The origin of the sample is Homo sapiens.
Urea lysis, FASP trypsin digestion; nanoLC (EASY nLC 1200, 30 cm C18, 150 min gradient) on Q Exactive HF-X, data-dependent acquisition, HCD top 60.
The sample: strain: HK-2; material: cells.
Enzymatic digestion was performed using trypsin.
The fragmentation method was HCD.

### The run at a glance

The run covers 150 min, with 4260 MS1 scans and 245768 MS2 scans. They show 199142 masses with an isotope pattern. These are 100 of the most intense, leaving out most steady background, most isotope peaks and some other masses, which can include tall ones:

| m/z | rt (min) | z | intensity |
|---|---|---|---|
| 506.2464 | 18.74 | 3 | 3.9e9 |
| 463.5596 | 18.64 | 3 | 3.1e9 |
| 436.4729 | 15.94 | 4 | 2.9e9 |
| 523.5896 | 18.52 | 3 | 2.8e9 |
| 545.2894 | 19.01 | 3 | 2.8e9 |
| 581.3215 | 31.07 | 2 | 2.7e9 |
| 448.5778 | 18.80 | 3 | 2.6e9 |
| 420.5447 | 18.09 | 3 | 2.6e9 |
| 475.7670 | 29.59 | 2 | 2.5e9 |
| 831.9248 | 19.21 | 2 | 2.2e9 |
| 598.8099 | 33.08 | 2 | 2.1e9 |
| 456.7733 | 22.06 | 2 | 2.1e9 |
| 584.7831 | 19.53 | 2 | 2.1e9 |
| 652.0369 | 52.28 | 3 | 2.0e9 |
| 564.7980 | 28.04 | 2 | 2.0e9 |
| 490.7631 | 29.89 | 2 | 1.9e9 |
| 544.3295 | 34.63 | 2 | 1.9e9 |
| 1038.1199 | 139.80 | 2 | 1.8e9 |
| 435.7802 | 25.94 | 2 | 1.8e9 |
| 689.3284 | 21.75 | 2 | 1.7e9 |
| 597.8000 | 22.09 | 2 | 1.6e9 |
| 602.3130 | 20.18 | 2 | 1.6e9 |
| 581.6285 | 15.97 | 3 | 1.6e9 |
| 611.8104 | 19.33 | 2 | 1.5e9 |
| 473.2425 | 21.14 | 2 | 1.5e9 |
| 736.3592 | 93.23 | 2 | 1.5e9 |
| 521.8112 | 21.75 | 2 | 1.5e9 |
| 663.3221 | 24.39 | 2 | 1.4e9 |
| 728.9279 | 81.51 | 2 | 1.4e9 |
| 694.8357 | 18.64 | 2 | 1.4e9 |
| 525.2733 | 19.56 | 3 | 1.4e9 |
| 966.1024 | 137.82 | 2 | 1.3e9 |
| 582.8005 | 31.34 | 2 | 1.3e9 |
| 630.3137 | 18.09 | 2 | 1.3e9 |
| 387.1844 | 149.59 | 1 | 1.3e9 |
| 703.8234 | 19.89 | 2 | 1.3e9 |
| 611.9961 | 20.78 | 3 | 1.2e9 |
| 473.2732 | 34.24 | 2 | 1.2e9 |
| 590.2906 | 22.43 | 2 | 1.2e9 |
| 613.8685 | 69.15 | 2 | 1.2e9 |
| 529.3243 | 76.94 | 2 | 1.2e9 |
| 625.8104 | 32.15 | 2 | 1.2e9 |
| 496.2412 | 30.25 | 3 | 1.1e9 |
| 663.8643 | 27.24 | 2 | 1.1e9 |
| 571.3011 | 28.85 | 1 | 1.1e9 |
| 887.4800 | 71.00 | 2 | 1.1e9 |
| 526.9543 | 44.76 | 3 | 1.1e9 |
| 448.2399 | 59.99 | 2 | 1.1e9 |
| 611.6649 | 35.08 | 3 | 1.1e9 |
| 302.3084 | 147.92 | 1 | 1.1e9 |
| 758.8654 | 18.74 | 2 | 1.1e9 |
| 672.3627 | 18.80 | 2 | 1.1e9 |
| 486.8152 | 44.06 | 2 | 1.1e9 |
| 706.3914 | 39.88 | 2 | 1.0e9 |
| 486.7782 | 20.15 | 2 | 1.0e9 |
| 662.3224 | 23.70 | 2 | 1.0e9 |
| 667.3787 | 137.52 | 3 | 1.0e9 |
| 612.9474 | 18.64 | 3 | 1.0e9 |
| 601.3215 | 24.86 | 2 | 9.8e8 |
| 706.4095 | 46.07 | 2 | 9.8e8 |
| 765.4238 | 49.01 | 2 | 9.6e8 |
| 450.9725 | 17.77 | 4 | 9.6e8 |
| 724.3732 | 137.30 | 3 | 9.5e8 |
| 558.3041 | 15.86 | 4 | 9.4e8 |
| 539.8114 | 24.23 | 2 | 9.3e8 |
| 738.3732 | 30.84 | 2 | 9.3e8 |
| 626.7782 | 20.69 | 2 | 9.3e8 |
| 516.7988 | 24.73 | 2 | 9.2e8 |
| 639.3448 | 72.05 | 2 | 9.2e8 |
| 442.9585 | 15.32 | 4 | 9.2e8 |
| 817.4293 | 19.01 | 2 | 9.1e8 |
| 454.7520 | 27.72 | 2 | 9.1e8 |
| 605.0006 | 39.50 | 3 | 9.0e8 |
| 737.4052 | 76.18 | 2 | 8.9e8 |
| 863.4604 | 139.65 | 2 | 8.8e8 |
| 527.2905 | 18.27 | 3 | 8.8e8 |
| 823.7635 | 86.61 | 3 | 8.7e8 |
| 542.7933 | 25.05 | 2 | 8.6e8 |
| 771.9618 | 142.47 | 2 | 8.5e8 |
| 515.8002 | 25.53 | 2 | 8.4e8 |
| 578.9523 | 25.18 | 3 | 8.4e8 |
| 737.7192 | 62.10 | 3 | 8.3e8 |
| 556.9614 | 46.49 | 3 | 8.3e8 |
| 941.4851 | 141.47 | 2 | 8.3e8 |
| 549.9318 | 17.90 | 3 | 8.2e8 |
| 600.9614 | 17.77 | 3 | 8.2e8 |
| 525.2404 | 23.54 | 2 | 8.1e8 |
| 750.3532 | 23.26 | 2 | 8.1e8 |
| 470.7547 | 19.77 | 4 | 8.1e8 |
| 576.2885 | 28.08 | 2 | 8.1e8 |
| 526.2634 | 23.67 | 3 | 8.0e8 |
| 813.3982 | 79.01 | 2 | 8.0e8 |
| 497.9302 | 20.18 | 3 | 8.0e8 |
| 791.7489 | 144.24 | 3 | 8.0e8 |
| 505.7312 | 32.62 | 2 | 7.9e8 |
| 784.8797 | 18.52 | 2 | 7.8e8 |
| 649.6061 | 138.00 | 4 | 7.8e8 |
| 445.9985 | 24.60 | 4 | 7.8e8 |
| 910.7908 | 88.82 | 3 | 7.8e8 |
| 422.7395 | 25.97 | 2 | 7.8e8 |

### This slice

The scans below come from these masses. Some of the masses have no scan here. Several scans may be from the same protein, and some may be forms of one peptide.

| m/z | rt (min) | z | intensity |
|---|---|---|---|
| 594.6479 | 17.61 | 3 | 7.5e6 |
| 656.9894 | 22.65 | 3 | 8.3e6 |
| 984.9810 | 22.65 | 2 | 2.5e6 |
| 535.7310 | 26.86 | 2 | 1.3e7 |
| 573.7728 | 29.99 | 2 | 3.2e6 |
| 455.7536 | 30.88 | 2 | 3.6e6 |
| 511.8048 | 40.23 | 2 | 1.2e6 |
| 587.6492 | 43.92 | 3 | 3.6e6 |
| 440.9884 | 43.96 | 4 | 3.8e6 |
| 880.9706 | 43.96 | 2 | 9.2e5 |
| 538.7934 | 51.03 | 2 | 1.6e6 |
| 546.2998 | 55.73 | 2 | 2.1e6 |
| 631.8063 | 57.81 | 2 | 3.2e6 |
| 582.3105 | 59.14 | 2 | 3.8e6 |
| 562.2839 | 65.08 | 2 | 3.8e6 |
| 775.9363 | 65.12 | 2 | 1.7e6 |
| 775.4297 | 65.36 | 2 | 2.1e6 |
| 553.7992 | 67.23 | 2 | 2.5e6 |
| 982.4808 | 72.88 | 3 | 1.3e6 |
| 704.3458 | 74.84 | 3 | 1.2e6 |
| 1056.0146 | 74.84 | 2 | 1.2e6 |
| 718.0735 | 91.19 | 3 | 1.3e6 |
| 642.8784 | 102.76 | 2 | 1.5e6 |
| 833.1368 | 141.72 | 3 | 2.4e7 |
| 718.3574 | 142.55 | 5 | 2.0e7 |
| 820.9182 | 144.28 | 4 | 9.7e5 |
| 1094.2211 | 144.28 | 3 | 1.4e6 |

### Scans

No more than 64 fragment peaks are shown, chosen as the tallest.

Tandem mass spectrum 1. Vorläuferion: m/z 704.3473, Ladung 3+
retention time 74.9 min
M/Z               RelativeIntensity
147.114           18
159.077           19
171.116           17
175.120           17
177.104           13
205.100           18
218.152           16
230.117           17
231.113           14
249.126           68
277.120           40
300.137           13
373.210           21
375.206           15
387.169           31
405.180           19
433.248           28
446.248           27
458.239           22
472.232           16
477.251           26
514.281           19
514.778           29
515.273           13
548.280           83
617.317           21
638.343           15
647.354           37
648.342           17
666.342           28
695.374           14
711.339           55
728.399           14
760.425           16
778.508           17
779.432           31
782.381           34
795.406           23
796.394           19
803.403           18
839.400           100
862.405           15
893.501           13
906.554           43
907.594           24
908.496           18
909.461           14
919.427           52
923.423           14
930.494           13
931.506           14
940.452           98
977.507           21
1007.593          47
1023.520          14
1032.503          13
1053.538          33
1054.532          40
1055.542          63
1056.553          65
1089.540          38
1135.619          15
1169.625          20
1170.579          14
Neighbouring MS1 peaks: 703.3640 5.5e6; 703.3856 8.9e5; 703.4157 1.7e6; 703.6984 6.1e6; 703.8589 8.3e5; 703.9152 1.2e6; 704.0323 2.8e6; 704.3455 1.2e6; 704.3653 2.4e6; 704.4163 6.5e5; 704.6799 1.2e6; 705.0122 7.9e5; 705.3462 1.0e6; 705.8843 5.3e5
Matched peaks:
- 175.120: y1 +R
- 477.251: y4 +STN
- 548.280: y5 +A
- 647.354: y6 +V
- 760.425: y7 +L
- 977.507: y9 +GC(+57.02)
- 277.120: b2 +EF
- 405.180: b3 +Q
- 230.117: y4-H2O^2
- 387.169: b3-H2O
- 249.126: a2
Assignment: EFQVPMATTEGC(+57.02)LVASTNR - highly likely
From: 3-hydroxy-3-methylglutaryl-coenzyme A reductase (HMGCR, P04035)

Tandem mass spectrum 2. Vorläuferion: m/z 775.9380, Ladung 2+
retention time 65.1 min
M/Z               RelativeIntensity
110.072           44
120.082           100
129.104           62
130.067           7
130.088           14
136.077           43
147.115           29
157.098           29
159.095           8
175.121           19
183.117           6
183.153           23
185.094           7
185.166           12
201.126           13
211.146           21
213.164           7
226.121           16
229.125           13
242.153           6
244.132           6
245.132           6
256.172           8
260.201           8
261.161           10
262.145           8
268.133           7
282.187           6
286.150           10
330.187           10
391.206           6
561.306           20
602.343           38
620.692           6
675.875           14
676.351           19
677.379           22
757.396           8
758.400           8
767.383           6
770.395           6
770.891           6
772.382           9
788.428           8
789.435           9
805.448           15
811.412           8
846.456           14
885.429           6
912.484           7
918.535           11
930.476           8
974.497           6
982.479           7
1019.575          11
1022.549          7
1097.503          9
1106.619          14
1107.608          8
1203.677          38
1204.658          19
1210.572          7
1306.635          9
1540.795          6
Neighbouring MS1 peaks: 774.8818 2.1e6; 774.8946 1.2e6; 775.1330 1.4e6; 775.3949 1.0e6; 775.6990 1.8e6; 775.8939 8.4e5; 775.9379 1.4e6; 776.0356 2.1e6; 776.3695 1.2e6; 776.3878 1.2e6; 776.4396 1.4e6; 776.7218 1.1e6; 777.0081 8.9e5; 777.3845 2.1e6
Matched peaks:
- 147.115: y1 +K
- 260.201: y2 +L
- 677.379: y7
- 805.448: y8 +Q
- 918.535: y9 +L
- 1019.575: y10 +T
- 1106.619: y11 +S
- 1203.677: y12 +P
- 602.343: y12^2
- 675.875: y13^2 +F
- 201.126: b2 +LS
- 129.104: y1-H2O
- 130.088: y1-NH3
- 788.428: y8-NH3
- 183.117: b2-H2O
- 330.187: b3-H2O
- 120.082: imm. F
Assignment: LSFPSTLQTGTGTLK - almost certain
From: Puromycin-sensitive aminopeptidase (NPEPPS, P55786) (or a close relative)

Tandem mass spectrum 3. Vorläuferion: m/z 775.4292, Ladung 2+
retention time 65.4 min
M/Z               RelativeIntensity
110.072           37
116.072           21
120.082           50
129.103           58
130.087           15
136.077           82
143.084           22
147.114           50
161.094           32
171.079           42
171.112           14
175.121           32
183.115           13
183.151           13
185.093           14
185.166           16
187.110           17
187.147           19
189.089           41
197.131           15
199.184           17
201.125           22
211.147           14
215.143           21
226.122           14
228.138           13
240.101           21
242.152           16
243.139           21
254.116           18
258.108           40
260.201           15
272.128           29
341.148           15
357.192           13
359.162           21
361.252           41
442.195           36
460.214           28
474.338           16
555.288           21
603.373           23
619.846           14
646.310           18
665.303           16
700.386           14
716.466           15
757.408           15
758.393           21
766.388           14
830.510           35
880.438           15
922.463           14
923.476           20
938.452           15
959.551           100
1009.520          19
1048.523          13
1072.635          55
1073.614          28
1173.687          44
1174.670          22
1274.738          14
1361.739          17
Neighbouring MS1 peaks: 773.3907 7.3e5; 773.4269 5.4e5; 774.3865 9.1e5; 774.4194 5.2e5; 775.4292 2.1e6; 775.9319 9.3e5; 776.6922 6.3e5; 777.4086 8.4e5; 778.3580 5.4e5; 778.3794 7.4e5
Matched peaks:
- 147.114: y1 +K
- 260.201: y2 +I
- 361.252: y3 +T
- 474.338: y4 +I
- 603.373: y5 +E
- 716.466: y6 +I
- 830.510: y7 +N
- 959.551: y8 +E
- 1072.635: y9 +I
- 1173.687: y10 +T
- 1274.738: y11 +T
- 189.089: b2 +ST
- 129.103: y1-H2O
- 130.087: y1-NH3
- 171.079: b2-H2O
- 258.108: b3-H2O
- 359.162: b4-H2O
- 460.214: b5-H2O
- 161.094: a2
Assignment: STSTTIENIEITIK - almost certain
From: Gamma-adducin (ADD3, Q9UEY8)

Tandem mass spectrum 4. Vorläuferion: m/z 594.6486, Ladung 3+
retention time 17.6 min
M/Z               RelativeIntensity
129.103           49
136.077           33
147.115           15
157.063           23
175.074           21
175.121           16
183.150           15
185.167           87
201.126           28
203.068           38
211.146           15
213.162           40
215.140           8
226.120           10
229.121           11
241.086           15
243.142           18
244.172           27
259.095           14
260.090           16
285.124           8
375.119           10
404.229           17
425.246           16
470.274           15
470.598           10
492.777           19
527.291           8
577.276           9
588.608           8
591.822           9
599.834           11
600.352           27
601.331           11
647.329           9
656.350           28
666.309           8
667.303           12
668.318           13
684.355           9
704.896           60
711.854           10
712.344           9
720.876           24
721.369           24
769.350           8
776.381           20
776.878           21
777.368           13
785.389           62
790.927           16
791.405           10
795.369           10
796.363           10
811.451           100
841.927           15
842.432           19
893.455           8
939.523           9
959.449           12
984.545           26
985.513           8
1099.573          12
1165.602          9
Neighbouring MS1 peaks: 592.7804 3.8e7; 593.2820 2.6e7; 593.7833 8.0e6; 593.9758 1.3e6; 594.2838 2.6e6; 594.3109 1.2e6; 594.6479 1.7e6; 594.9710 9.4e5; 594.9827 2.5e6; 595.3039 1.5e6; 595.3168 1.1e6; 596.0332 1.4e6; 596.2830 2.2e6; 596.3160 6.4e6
Matched peaks:
- 175.121: y1 +R
- 404.229: y3 +TQ
- 600.352: y5 +PV
- 811.451: y7 +PN
- 470.274: y8^2 +K
- 527.291: y9^2 +N
- 591.822: y10^2 +E
- 656.350: y11^2 +E
- 785.389: y13^2 +EE
- 841.927: y14^2 +L
- 213.162: b2 +VL
- 1165.602: y10-NH3
- 647.329: y11-H2O^2
- 711.854: y12-H2O^2
- 712.344: y12-NH3^2
- 776.381: y13-H2O^2
- 776.878: y13-NH3^2
- 185.167: a2
- 842.432: y14^2 M+1
Assignment: VLEEEENKPNPVTQR - almost certain
From: 3-hydroxy-3-methylglutaryl-coenzyme A reductase (HMGCR, P04035)

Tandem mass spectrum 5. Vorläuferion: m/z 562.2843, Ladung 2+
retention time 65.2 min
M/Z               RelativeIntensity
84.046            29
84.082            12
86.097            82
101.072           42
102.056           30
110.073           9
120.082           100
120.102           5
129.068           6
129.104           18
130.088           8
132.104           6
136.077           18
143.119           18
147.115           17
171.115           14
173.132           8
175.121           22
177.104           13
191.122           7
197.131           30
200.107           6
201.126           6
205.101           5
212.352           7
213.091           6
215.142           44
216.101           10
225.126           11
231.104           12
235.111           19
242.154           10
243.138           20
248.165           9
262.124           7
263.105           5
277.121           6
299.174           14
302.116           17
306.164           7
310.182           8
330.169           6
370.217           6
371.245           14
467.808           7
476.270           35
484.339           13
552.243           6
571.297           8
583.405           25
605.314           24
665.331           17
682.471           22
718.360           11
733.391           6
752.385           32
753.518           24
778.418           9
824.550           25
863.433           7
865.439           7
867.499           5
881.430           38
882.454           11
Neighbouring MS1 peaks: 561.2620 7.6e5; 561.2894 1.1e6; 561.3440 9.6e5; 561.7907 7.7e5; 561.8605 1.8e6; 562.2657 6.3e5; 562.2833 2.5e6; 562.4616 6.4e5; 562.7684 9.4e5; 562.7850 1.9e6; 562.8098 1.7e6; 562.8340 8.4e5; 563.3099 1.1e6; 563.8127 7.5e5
Matched peaks:
- 175.121: y1 +R
- 306.164: y2 +M
- 476.270: y4 +GL
- 605.314: y5 +E
- 752.385: y6 +F
- 881.430: y7 +E
- 243.138: b2 +EI
- 225.126: b2-H2O
- 102.056: a1
- 215.142: a2
- 143.119: int(GL-CO)
- 171.115: int(GL)
- 277.121: int(EF)
- 84.046: imm. E-H2O
- 86.097: imm. L/I
- 120.082: imm. F
Assignment: EIEFEGLMR - almost certain
From: Gamma-adducin (ADD3, Q9UEY8)

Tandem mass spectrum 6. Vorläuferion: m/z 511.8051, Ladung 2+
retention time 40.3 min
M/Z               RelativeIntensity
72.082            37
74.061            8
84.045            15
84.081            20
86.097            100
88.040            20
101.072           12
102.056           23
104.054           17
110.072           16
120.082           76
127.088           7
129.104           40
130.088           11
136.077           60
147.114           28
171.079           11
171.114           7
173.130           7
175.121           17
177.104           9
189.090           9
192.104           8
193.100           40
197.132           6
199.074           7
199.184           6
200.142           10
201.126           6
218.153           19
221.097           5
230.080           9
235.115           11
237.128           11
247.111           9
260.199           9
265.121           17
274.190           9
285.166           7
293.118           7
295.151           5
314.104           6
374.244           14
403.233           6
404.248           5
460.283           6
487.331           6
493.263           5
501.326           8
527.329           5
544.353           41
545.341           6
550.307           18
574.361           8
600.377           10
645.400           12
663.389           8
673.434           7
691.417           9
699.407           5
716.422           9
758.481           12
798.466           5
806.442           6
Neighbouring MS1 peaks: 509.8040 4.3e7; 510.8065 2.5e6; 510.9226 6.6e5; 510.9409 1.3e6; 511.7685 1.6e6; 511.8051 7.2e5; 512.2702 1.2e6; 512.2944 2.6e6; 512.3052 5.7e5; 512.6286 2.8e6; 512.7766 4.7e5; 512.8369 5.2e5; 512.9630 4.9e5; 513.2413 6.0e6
Matched peaks:
- 147.114: y1 +K
- 260.199: y2 +L
- 404.248: y4 +SG
- 574.361: y6 +VA
- 673.434: y7 +V
- 129.104: y1-H2O
- 130.088: y1-NH3
- 72.082: imm. V
- 84.081: imm. K-NH3
- 86.097: imm. L/I
- 136.077: imm. Y
Assignment: YSVVVASGLK - more likely than not
From: Dual E2 ubiquitin-conjugating enzyme/E3 ubiquitin-protein ligase BIRC6 (BIRC6, Q9NR09), if the peptide is right

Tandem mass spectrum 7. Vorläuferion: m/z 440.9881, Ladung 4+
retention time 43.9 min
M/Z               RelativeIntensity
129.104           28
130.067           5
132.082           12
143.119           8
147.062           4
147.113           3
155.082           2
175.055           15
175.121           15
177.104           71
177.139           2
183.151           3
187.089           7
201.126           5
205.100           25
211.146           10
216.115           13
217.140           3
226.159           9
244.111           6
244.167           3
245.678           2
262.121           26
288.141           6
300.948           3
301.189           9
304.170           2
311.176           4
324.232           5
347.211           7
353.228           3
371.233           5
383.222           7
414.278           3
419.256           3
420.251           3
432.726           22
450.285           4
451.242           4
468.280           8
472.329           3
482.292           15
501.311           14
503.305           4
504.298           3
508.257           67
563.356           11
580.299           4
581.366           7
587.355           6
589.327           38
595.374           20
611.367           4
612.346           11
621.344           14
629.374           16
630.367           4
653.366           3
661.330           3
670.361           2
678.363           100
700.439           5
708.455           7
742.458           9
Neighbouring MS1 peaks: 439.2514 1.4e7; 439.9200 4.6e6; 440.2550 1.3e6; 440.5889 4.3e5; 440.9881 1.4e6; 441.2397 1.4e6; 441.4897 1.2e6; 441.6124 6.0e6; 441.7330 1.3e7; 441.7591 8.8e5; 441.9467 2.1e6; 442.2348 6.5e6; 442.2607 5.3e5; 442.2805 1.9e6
Matched peaks:
- 175.121: y1 +R
- 472.329: y4 +ALL
- 587.355: y5 +D
- 700.439: y6 +L
- 419.256: y7^2 +H
- 589.327: y11^2
- 653.366: y12^2 +K
- 244.111: b2 +GW
- 216.115: a2
Assignment: GWDPKPGEGHLDALLR - highly likely
From: Puromycin-sensitive aminopeptidase (NPEPPS, P55786)

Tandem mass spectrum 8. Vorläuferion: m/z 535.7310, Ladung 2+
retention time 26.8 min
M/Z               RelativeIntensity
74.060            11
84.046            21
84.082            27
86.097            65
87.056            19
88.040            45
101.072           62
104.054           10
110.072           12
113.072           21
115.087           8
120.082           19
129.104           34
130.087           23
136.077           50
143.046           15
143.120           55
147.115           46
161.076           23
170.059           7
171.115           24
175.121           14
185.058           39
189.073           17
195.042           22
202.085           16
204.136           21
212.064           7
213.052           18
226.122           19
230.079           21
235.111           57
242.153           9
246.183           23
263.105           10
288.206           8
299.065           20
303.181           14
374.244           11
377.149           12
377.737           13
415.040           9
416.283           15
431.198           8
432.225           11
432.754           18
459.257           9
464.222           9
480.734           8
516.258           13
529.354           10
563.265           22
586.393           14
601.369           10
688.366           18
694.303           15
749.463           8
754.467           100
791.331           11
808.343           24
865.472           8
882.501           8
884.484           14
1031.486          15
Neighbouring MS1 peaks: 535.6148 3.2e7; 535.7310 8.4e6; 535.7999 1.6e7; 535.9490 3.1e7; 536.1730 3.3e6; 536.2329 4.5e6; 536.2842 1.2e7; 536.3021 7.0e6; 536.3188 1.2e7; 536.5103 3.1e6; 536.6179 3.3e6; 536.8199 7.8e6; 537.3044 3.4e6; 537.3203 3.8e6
Matched peaks:
- 175.121: y1 +R
- 303.181: y2 +Q
- 432.225: y3 +E
- 563.265: y4 +M
- 694.303: y5 +M
- 808.343: y6 +N
- 263.105: b2 +DF
- 377.149: b3 +N
- 791.331: y6-NH3
- 88.040: a1
- 235.111: a2
- 84.046: imm. E-H2O
- 87.056: imm. N
- 101.072: imm. Q
- 104.054: imm. M
- 120.082: imm. F
Assignment: DFNMMEQR - highly likely
From: Gamma-adducin (ADD3, Q9UEY8)

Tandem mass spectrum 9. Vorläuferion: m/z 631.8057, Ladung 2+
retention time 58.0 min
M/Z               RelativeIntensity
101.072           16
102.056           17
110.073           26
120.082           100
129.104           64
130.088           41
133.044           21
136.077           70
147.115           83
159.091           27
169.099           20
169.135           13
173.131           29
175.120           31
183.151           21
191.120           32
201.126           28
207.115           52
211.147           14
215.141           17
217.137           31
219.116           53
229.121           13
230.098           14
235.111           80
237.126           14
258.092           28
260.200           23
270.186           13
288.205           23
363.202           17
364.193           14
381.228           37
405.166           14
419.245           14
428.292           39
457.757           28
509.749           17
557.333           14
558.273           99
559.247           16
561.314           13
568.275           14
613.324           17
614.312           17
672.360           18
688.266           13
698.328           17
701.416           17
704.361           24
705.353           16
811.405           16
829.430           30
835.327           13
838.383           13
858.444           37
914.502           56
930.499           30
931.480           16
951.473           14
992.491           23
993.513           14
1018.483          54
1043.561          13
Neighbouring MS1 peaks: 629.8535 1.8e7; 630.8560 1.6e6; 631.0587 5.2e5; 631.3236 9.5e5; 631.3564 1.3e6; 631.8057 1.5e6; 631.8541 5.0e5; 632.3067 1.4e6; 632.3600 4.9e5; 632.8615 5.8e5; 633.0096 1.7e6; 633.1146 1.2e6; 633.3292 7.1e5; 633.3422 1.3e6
Matched peaks:
- 147.115: y1 +K
- 260.200: y2 +I
- 428.292: y4 +PA
- 557.333: y5 +E
- 672.360: y6 +D
- 858.444: y7 +W
- 1018.483: y8 +C(+57.02)
- 509.749: y8^2
- 558.273: y9^2 +P
- 405.166: b3 +FPC(+57.02)
- 835.327: b6 +WDE
- 129.104: y1-H2O
- 130.088: y1-NH3
- 688.266: b5-H2O
- 217.137: a2
- 102.056: imm. E
- 120.082: imm. F
- 133.044: imm. C(cam)
- 159.091: imm. W
Assignment: FPC(+57.02)WDEPAIK - almost certain
From: Puromycin-sensitive aminopeptidase (NPEPPS, P55786)

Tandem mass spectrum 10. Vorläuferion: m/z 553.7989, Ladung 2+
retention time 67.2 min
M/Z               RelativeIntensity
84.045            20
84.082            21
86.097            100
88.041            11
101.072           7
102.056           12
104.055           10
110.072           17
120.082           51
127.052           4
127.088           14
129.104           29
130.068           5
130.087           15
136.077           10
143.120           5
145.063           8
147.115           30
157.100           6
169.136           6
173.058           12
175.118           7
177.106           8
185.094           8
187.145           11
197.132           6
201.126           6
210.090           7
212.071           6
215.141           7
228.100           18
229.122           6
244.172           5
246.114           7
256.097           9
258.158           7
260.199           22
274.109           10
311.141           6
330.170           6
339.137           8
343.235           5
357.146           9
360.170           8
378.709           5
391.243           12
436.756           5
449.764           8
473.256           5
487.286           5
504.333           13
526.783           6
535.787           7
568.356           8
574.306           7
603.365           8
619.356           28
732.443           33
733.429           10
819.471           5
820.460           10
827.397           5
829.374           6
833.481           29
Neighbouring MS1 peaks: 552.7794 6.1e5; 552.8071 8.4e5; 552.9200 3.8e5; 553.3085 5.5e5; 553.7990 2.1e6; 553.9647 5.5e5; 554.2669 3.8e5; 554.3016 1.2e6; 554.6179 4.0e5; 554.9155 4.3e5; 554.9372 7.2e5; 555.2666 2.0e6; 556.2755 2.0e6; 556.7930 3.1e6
Matched peaks:
- 147.115: y1 +K
- 260.199: y2 +L
- 391.243: y3 +M
- 504.333: y4 +I
- 619.356: y5 +D
- 732.443: y6 +L
- 833.481: y7 +T
- 173.058: b2 +DG
- 274.109: b3 +T
- 129.104: y1-H2O
- 130.087: y1-NH3
- 256.097: b3-H2O
- 357.146: b4-H2O
- 88.041: a1
- 145.063: a2
- 246.114: a3
- 187.145: int(TL-CO)
- 197.132: int(TL-H2O)
- 201.126: int(LD-CO)
- 215.141: int(TL)
- 229.122: int(LD)
- 330.170: int(TLD)
- 84.082: imm. K-NH3
- 86.097: imm. L/I
- 104.055: imm. M
Assignment: DGTTLDIMLK - almost certain
From: Puromycin-sensitive aminopeptidase (NPEPPS, P55786)

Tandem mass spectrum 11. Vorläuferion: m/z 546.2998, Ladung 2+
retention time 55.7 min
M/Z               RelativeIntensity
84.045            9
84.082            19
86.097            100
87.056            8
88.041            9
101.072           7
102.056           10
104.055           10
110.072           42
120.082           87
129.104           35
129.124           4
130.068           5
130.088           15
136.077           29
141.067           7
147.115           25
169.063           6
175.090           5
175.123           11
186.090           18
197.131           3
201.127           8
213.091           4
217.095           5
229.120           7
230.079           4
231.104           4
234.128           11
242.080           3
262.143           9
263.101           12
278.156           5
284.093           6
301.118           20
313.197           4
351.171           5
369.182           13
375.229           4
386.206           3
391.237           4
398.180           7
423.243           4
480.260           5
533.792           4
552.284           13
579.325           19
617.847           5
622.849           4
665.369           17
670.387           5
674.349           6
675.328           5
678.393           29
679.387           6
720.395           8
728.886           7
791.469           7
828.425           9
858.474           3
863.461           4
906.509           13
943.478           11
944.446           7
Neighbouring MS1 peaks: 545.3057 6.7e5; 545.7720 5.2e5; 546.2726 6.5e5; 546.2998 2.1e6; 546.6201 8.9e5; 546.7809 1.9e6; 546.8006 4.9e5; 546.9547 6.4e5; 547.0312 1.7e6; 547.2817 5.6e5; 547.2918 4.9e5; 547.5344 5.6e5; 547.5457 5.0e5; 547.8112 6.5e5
Matched peaks:
- 147.115: y1 +K
- 278.156: y2 +M
- 579.325: y5 +STL
- 678.393: y6 +V
- 906.509: y8 +DL
- 186.090: b2 +AN
- 301.118: b3 +D
- 129.104: y1-H2O
- 130.088: y1-NH3
- 169.063: b2-NH3
- 284.093: b3-NH3
- 84.082: imm. K-NH3
- 86.097: imm. L/I
- 87.056: imm. N
- 88.041: imm. D
- 104.055: imm. M
Assignment: ANDLVSTLMK - almost certain
From: Unconventional myosin-Ie (MYO1E, Q12965)

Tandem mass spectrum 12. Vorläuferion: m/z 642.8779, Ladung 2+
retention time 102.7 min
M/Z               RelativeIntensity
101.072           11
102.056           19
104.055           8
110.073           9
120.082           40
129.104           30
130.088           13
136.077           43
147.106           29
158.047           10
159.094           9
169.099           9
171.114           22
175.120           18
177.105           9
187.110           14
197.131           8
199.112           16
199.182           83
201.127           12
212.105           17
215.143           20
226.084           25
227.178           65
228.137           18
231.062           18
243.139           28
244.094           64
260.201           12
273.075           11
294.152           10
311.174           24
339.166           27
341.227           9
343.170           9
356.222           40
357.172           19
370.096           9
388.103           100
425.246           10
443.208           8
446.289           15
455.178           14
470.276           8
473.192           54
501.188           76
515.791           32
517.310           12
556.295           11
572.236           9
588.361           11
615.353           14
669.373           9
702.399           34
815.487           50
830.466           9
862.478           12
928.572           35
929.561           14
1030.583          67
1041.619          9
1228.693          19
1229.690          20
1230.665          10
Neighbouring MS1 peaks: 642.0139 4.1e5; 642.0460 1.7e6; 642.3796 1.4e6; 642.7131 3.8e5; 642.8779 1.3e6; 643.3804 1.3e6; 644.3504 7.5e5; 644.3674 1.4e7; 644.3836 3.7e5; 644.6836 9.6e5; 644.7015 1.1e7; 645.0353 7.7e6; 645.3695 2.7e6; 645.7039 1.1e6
Matched peaks:
- 260.201: y2 +LK
- 446.289: y3 +W
- 517.310: y4 +A
- 588.361: y5 +A
- 702.399: y6 +N
- 815.487: y7 +L
- 928.572: y8 +L
- 244.094: b2 +EN
- 357.172: b3 +I
- 129.104: y1-H2O
- 130.088: y1-NH3
- 226.084: b2-H2O
- 339.166: b3-H2O
- 102.056: a1
- 443.208: int(NAAW)
- 159.094: imm. W
Assignment: ENILLNAAWLK - almost certain
From: Puromycin-sensitive aminopeptidase (NPEPPS, P55786)

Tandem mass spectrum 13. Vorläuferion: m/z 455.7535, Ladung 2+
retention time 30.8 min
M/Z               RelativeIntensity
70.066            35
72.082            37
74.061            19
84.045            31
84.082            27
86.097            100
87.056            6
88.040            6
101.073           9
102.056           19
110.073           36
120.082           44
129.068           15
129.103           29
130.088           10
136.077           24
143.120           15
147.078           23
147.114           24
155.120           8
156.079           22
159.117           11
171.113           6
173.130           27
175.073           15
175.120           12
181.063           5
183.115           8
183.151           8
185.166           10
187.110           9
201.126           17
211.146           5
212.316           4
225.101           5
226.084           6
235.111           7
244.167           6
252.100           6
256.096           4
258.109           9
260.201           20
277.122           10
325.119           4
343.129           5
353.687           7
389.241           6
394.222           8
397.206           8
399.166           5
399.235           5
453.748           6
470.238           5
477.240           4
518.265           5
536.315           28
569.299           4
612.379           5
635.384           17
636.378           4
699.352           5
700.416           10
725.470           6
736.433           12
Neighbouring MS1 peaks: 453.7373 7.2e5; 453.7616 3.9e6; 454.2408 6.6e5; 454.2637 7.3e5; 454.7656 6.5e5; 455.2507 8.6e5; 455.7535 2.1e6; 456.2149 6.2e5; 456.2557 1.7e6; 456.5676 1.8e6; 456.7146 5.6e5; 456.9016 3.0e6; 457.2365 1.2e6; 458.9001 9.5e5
Matched peaks:
- 147.114: y1 +K
- 260.201: y2 +L
- 389.241: y3 +E
- 536.315: y4 +F
- 635.384: y5 +V
- 736.433: y6 +T
- 175.073: b2 +SS
- 129.103: y1-H2O
- 130.088: y1-NH3
- 258.109: b3-H2O
- 147.078: a2
- 477.240: int(TVFE)
- 72.082: imm. V
- 74.061: imm. T
- 84.045: imm. E-H2O
- 84.082: imm. K-NH3
- 86.097: imm. L/I
- 102.056: imm. E
- 120.082: imm. F
Assignment: SSTVFELK - almost certain
From: Elongin-B (ELOB, Q15370)

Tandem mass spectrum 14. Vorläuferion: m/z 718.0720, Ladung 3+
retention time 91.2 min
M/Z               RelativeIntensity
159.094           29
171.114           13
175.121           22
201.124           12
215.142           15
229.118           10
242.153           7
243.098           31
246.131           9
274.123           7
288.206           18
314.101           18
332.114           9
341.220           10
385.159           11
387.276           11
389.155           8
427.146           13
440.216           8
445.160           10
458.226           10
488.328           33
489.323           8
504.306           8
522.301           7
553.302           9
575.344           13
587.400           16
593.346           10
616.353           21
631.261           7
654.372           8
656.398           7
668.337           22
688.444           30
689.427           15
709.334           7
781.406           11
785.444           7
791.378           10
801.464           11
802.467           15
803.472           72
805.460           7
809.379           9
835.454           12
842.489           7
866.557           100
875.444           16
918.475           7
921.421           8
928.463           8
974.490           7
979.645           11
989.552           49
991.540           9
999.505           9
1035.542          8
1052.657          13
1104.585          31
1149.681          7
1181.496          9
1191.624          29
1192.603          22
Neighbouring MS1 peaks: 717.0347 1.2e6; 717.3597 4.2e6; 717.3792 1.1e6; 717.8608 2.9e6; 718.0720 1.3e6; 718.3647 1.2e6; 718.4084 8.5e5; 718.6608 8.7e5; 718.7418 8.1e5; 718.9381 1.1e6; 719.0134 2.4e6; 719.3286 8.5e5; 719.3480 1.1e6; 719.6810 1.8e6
Matched peaks:
- 175.121: y1 +R
- 616.353: y6
- 1052.657: y10
- 1149.681: y11 +P
- 575.344: y11^2
- 809.379: b8
- 989.552: b20^2
- 791.378: b8-H2O
Assignment: SDPSHVSVPPPPLLLPAATTR - less likely
From: Polyhomeotic-like protein 3 (PHC3, Q8NDX5), if the peptide is right

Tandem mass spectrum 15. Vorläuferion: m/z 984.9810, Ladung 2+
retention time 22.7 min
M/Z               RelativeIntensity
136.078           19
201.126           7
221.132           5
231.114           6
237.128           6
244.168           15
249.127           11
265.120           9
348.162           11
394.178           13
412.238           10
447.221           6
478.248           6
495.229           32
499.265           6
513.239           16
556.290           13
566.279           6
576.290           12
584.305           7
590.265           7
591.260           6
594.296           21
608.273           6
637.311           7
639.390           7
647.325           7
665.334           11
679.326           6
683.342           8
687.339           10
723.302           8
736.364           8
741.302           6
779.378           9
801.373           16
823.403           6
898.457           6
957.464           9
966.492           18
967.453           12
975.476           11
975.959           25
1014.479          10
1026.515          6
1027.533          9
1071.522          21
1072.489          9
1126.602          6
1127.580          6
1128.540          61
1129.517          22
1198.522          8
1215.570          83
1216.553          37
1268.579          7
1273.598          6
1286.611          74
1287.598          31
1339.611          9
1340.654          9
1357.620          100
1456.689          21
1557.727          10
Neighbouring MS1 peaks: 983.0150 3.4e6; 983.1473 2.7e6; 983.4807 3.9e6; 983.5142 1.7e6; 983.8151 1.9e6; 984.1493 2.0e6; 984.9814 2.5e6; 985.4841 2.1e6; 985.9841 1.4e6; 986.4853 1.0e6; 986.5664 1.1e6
Matched peaks:
- 412.238: y3 +HQK
- 499.265: y4 +S
- 556.290: y5 +G
- 687.339: y6 +M
- 801.373: y7 +N
- 957.464: y9 +GV
- 1014.479: y10 +G
- 1071.522: y11 +G
- 1128.540: y12 +G
- 1215.570: y13 +S
- 608.273: y13^2
- 1286.611: y14 +A
- 1357.620: y15 +A
- 679.326: y15^2
- 1456.689: y16 +V
- 779.378: y17^2 +T
- 249.127: b2 +FT
- 513.239: b4 +YT
- 683.342: b6 +VA
- 1557.727: b17
- 1198.522: y13-NH3
- 1268.579: y14-H2O
- 1339.611: y15-H2O
- 231.114: b2-H2O
- 394.178: b3-H2O
- 495.229: b4-H2O
- 594.296: b5-H2O
- 665.334: b6-H2O
- 736.364: b7-H2O
- 823.403: b8-H2O
- 221.132: a2
- 975.959: p-H2O^2
- 201.126: int(TV)
- 265.120: int(TY)
- 136.078: imm. Y
Assignment: FTYTVAASGGGGVNMGSHQK - almost certain
From: Gamma-adducin (ADD3, Q9UEY8)

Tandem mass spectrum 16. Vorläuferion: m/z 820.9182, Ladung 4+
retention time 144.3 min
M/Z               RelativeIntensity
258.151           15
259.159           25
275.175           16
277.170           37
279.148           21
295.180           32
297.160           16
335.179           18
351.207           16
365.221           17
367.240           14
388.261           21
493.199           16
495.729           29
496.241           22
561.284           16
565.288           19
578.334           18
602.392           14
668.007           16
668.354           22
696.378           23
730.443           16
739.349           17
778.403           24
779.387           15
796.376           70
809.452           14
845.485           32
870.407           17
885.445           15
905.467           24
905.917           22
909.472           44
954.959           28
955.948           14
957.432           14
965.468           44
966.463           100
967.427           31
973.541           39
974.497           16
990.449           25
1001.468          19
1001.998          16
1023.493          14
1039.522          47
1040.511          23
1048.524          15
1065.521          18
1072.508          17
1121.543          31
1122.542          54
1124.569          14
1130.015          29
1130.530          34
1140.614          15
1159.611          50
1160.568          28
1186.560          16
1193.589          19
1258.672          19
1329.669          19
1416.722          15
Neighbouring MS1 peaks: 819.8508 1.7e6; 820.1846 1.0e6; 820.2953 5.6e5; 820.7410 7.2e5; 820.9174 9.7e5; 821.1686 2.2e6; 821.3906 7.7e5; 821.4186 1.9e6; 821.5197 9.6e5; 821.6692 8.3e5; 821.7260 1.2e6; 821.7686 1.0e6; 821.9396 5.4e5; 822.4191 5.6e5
Matched peaks:
- 275.175: y2 +QK
- 388.261: y3 +L
- 602.392: y5 +TL
- 730.443: y6 +Q
- 845.485: y7 +D
- 973.541: y9 +GA
- 1159.611: y11 +GE
- 1258.672: y12 +V
- 885.445: y17^2
- 965.468: y18^2 +C(+57.02)
- 1072.508: y20^2 +DV
- 1130.015: y21^2 +D
- 1186.560: y22^2 +L
- 578.334: b6
- 909.472: b9 +MSI
- 258.151: y2-NH3
- 778.403: b8-H2O
- 779.387: b8-NH3
- 365.221: int(PPGI)
Assignment: VNPPGIMSILDDVC(+57.02)ATMHAVGEGADQTLLQK - highly likely
From: Unconventional myosin-Ie (MYO1E, Q12965)

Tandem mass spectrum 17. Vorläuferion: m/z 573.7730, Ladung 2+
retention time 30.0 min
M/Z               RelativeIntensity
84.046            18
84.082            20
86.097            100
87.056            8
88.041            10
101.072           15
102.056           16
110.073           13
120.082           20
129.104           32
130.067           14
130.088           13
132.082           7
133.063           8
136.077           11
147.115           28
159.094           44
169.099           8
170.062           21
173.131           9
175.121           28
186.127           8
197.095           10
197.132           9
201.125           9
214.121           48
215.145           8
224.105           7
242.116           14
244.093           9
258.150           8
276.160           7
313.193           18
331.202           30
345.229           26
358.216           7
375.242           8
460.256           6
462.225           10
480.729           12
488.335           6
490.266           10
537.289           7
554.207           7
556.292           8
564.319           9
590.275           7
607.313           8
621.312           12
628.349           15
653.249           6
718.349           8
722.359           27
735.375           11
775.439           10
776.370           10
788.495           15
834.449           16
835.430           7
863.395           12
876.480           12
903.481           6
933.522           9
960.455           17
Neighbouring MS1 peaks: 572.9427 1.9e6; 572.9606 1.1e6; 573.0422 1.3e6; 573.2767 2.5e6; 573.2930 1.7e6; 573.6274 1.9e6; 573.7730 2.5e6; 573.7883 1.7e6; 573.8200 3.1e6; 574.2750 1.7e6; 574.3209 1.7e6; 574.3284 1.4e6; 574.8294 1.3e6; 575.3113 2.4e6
Matched peaks:
- 147.115: y1 +K
- 276.160: y2 +E
- 462.225: y4 +GE
- 590.275: y5 +Q
- 776.370: y6 +W
- 863.395: y7 +S
- 960.455: y8 +P
- 480.729: y8^2
- 129.104: y1-H2O
- 130.088: y1-NH3
- 258.150: y2-H2O
- 84.046: imm. E-H2O
- 84.082: imm. K-NH3
- 101.072: imm. Q
- 102.056: imm. E
- 159.094: imm. W
Assignment: WPSWQGEEK - almost certain
From: Unconventional myosin-Ie (MYO1E, Q12965)

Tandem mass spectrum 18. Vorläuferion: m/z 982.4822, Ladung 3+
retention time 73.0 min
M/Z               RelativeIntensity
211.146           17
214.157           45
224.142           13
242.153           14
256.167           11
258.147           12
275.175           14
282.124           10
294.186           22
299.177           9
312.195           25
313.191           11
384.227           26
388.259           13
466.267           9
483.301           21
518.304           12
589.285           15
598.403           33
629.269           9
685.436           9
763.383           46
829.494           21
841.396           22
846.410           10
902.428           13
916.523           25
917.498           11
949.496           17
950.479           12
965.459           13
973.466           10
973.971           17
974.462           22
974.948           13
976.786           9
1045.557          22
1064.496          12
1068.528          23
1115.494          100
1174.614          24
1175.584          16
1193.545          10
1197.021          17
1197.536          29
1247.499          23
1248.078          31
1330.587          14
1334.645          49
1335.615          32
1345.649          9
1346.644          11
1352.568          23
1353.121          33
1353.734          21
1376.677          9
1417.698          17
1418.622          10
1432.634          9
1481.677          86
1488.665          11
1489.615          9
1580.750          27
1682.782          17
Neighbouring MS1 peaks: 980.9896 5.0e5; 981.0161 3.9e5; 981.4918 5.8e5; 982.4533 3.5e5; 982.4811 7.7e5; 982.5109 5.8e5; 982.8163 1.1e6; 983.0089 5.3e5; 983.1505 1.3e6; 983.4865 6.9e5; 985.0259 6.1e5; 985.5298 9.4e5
Matched peaks:
- 763.383: y7
- 949.496: y9 +SV
- 1064.496: y10 +D
- 1193.545: y11 +E
- 1330.587: y12 +H
- 1488.665: y14 +AS
- 1115.494: y21^2
- 1197.021: y22^2 +Y
- 242.153: b2 +QL
- 1335.615: b25^2
- 224.142: b2-H2O
- 214.157: a2
- 976.786: p-NH3^3
Assignment: QLPITYPSAEEDLASHEDSVPSAMTTR - highly likely
From: Polyhomeotic-like protein 3 (PHC3, Q8NDX5)

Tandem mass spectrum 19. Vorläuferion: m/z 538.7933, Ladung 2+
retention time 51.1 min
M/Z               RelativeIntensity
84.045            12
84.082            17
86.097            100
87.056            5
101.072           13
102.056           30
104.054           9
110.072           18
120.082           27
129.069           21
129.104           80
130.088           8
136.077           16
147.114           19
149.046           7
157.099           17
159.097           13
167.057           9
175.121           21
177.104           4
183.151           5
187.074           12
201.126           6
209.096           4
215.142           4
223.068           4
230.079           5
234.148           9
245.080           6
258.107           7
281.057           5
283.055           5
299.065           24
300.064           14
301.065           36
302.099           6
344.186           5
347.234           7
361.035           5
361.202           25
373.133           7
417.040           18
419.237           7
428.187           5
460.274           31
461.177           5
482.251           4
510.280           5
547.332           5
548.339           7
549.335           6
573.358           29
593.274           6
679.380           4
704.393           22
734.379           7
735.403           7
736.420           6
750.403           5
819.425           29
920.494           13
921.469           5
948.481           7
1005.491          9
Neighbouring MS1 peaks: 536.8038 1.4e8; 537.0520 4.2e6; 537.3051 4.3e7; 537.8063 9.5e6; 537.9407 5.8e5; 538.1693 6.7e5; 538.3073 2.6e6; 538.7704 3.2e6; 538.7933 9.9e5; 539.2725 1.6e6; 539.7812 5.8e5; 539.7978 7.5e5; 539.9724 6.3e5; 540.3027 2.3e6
Matched peaks:
- 147.114: y1 +K
- 234.148: y2 +S
- 347.234: y3 +L
- 920.494: y8
- 510.280: y9^2 +V
- 157.099: b2 +GV
- 130.088: y1-NH3
- 129.104: a2
- 461.177: int(VDDM)
- 84.082: imm. K-NH3
- 86.097: imm. L/I
- 104.054: imm. M
Assignment: GVDDMVLLSK - more likely than not
From: Unconventional myosin-Ie (MYO1E, Q12965), if the peptide is right

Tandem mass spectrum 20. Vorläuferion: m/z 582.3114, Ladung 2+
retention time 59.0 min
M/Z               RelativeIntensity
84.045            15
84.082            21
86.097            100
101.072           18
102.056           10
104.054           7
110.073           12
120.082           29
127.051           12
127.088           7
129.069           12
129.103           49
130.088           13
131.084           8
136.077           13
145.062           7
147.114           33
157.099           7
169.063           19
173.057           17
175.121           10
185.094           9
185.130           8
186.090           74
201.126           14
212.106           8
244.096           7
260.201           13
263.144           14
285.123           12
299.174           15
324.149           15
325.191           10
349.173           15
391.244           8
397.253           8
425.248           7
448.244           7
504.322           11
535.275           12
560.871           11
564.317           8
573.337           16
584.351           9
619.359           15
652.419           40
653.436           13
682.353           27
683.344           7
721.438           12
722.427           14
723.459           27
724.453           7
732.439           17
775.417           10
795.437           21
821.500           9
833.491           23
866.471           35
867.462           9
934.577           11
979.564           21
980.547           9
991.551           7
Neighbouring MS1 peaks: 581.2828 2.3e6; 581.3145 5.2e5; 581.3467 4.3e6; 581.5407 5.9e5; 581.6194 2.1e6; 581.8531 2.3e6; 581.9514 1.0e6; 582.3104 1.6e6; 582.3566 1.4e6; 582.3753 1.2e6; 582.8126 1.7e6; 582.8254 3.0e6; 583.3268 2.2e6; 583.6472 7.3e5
Against scan 10, the neutral mass is about 57.03 Da heavier. Recurring here: scan 10's y1, y2, y3, y4, y5, y6 and y7.
Matched peaks:
- 147.114: y1 +K
- 260.201: y2 +L
- 391.244: y3 +M
- 504.322: y4 +I
- 619.359: y5 +D
- 732.439: y6 +L
- 833.491: y7 +T
- 991.551: y9 +GT
- 173.057: b2 +GD
- 129.103: y1-H2O
- 130.088: y1-NH3
- 145.062: a2
- 84.082: imm. K-NH3
- 86.097: imm. L/I
- 104.054: imm. M
Assignment: GDGTTLDIMLK - almost certain
From: Puromycin-sensitive aminopeptidase (NPEPPS, P55786)

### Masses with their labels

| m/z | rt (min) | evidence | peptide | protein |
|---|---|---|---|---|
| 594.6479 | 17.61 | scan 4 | VLEEEENKPNPVTQR | HMGCR |
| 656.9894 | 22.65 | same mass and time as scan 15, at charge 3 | FTYTVAASGGGGVNMGSHQK | ADD3 |
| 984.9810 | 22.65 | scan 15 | FTYTVAASGGGGVNMGSHQK | ADD3 |
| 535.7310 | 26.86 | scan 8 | DFNMMEQR | ADD3 |
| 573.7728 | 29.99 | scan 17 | WPSWQGEEK | MYO1E |
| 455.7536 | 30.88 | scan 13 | SSTVFELK | ELOB |
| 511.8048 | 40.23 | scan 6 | YSVVVASGLK (uncertain) | BIRC6, if the peptide is right |
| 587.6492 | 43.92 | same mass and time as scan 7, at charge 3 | GWDPKPGEGHLDALLR | NPEPPS |
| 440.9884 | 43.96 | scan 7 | GWDPKPGEGHLDALLR | NPEPPS |
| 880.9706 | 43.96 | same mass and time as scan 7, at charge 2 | GWDPKPGEGHLDALLR | NPEPPS |
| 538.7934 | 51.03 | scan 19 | GVDDMVLLSK (uncertain) | MYO1E, if the peptide is right |
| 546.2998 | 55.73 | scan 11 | ANDLVSTLMK | MYO1E |
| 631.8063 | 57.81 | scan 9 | FPC(+57.02)WDEPAIK | NPEPPS |
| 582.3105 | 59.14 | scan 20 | GDGTTLDIMLK | NPEPPS |
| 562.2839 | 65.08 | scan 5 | EIEFEGLMR | ADD3 |
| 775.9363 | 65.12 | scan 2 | LSFPSTLQTGTGTLK | NPEPPS (or a close relative) |
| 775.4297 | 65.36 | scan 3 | STSTTIENIEITIK | ADD3 |
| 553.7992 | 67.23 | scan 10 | DGTTLDIMLK | NPEPPS |
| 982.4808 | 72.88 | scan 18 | QLPITYPSAEEDLASHEDSVPSAMTTR | PHC3 |
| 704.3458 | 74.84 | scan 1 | EFQVPMATTEGC(+57.02)LVASTNR | HMGCR |
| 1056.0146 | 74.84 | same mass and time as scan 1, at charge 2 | EFQVPMATTEGC(+57.02)LVASTNR | HMGCR |
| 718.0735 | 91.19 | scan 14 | SDPSHVSVPPPPLLLPAATTR (only a guess) | PHC3, if the peptide is right |
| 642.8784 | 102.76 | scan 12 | ENILLNAAWLK | NPEPPS |
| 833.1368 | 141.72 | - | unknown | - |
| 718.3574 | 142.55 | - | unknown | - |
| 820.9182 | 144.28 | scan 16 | VNPPGIMSILDDVC(+57.02)ATMHAVGEGADQTLLQK | MYO1E |
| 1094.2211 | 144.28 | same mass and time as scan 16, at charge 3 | VNPPGIMSILDDVC(+57.02)ATMHAVGEGADQTLLQK | MYO1E |

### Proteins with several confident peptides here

- Scans 1 and 4: 2 peptides of 3-hydroxy-3-methylglutaryl-coenzyme A reductase (HMGCR, P04035). These scans cover residues 241-255 and 550-568 of its 888 residues.
- Scans 2, 7, 9, 10, 12 and 20: 6 peptides of Puromycin-sensitive aminopeptidase (NPEPPS, P55786). These scans cover residues 131-145, 188-197, 691-706, 755-765 and 889-899 of its 919 residues. 1 of the peptides could also come from a close relative.
- Scans 3, 5, 8 and 15: 4 peptides of Gamma-adducin (ADD3, Q9UEY8). These scans cover residues 48-55, 344-363, 368-376 and 650-663 of its 706 residues.
- Scans 11, 16 and 17: 3 peptides of Unconventional myosin-Ie (MYO1E, Q12965). These scans cover residues 454-484, 569-578 and 644-652 of its 1108 residues. Scan 19 may belong here too.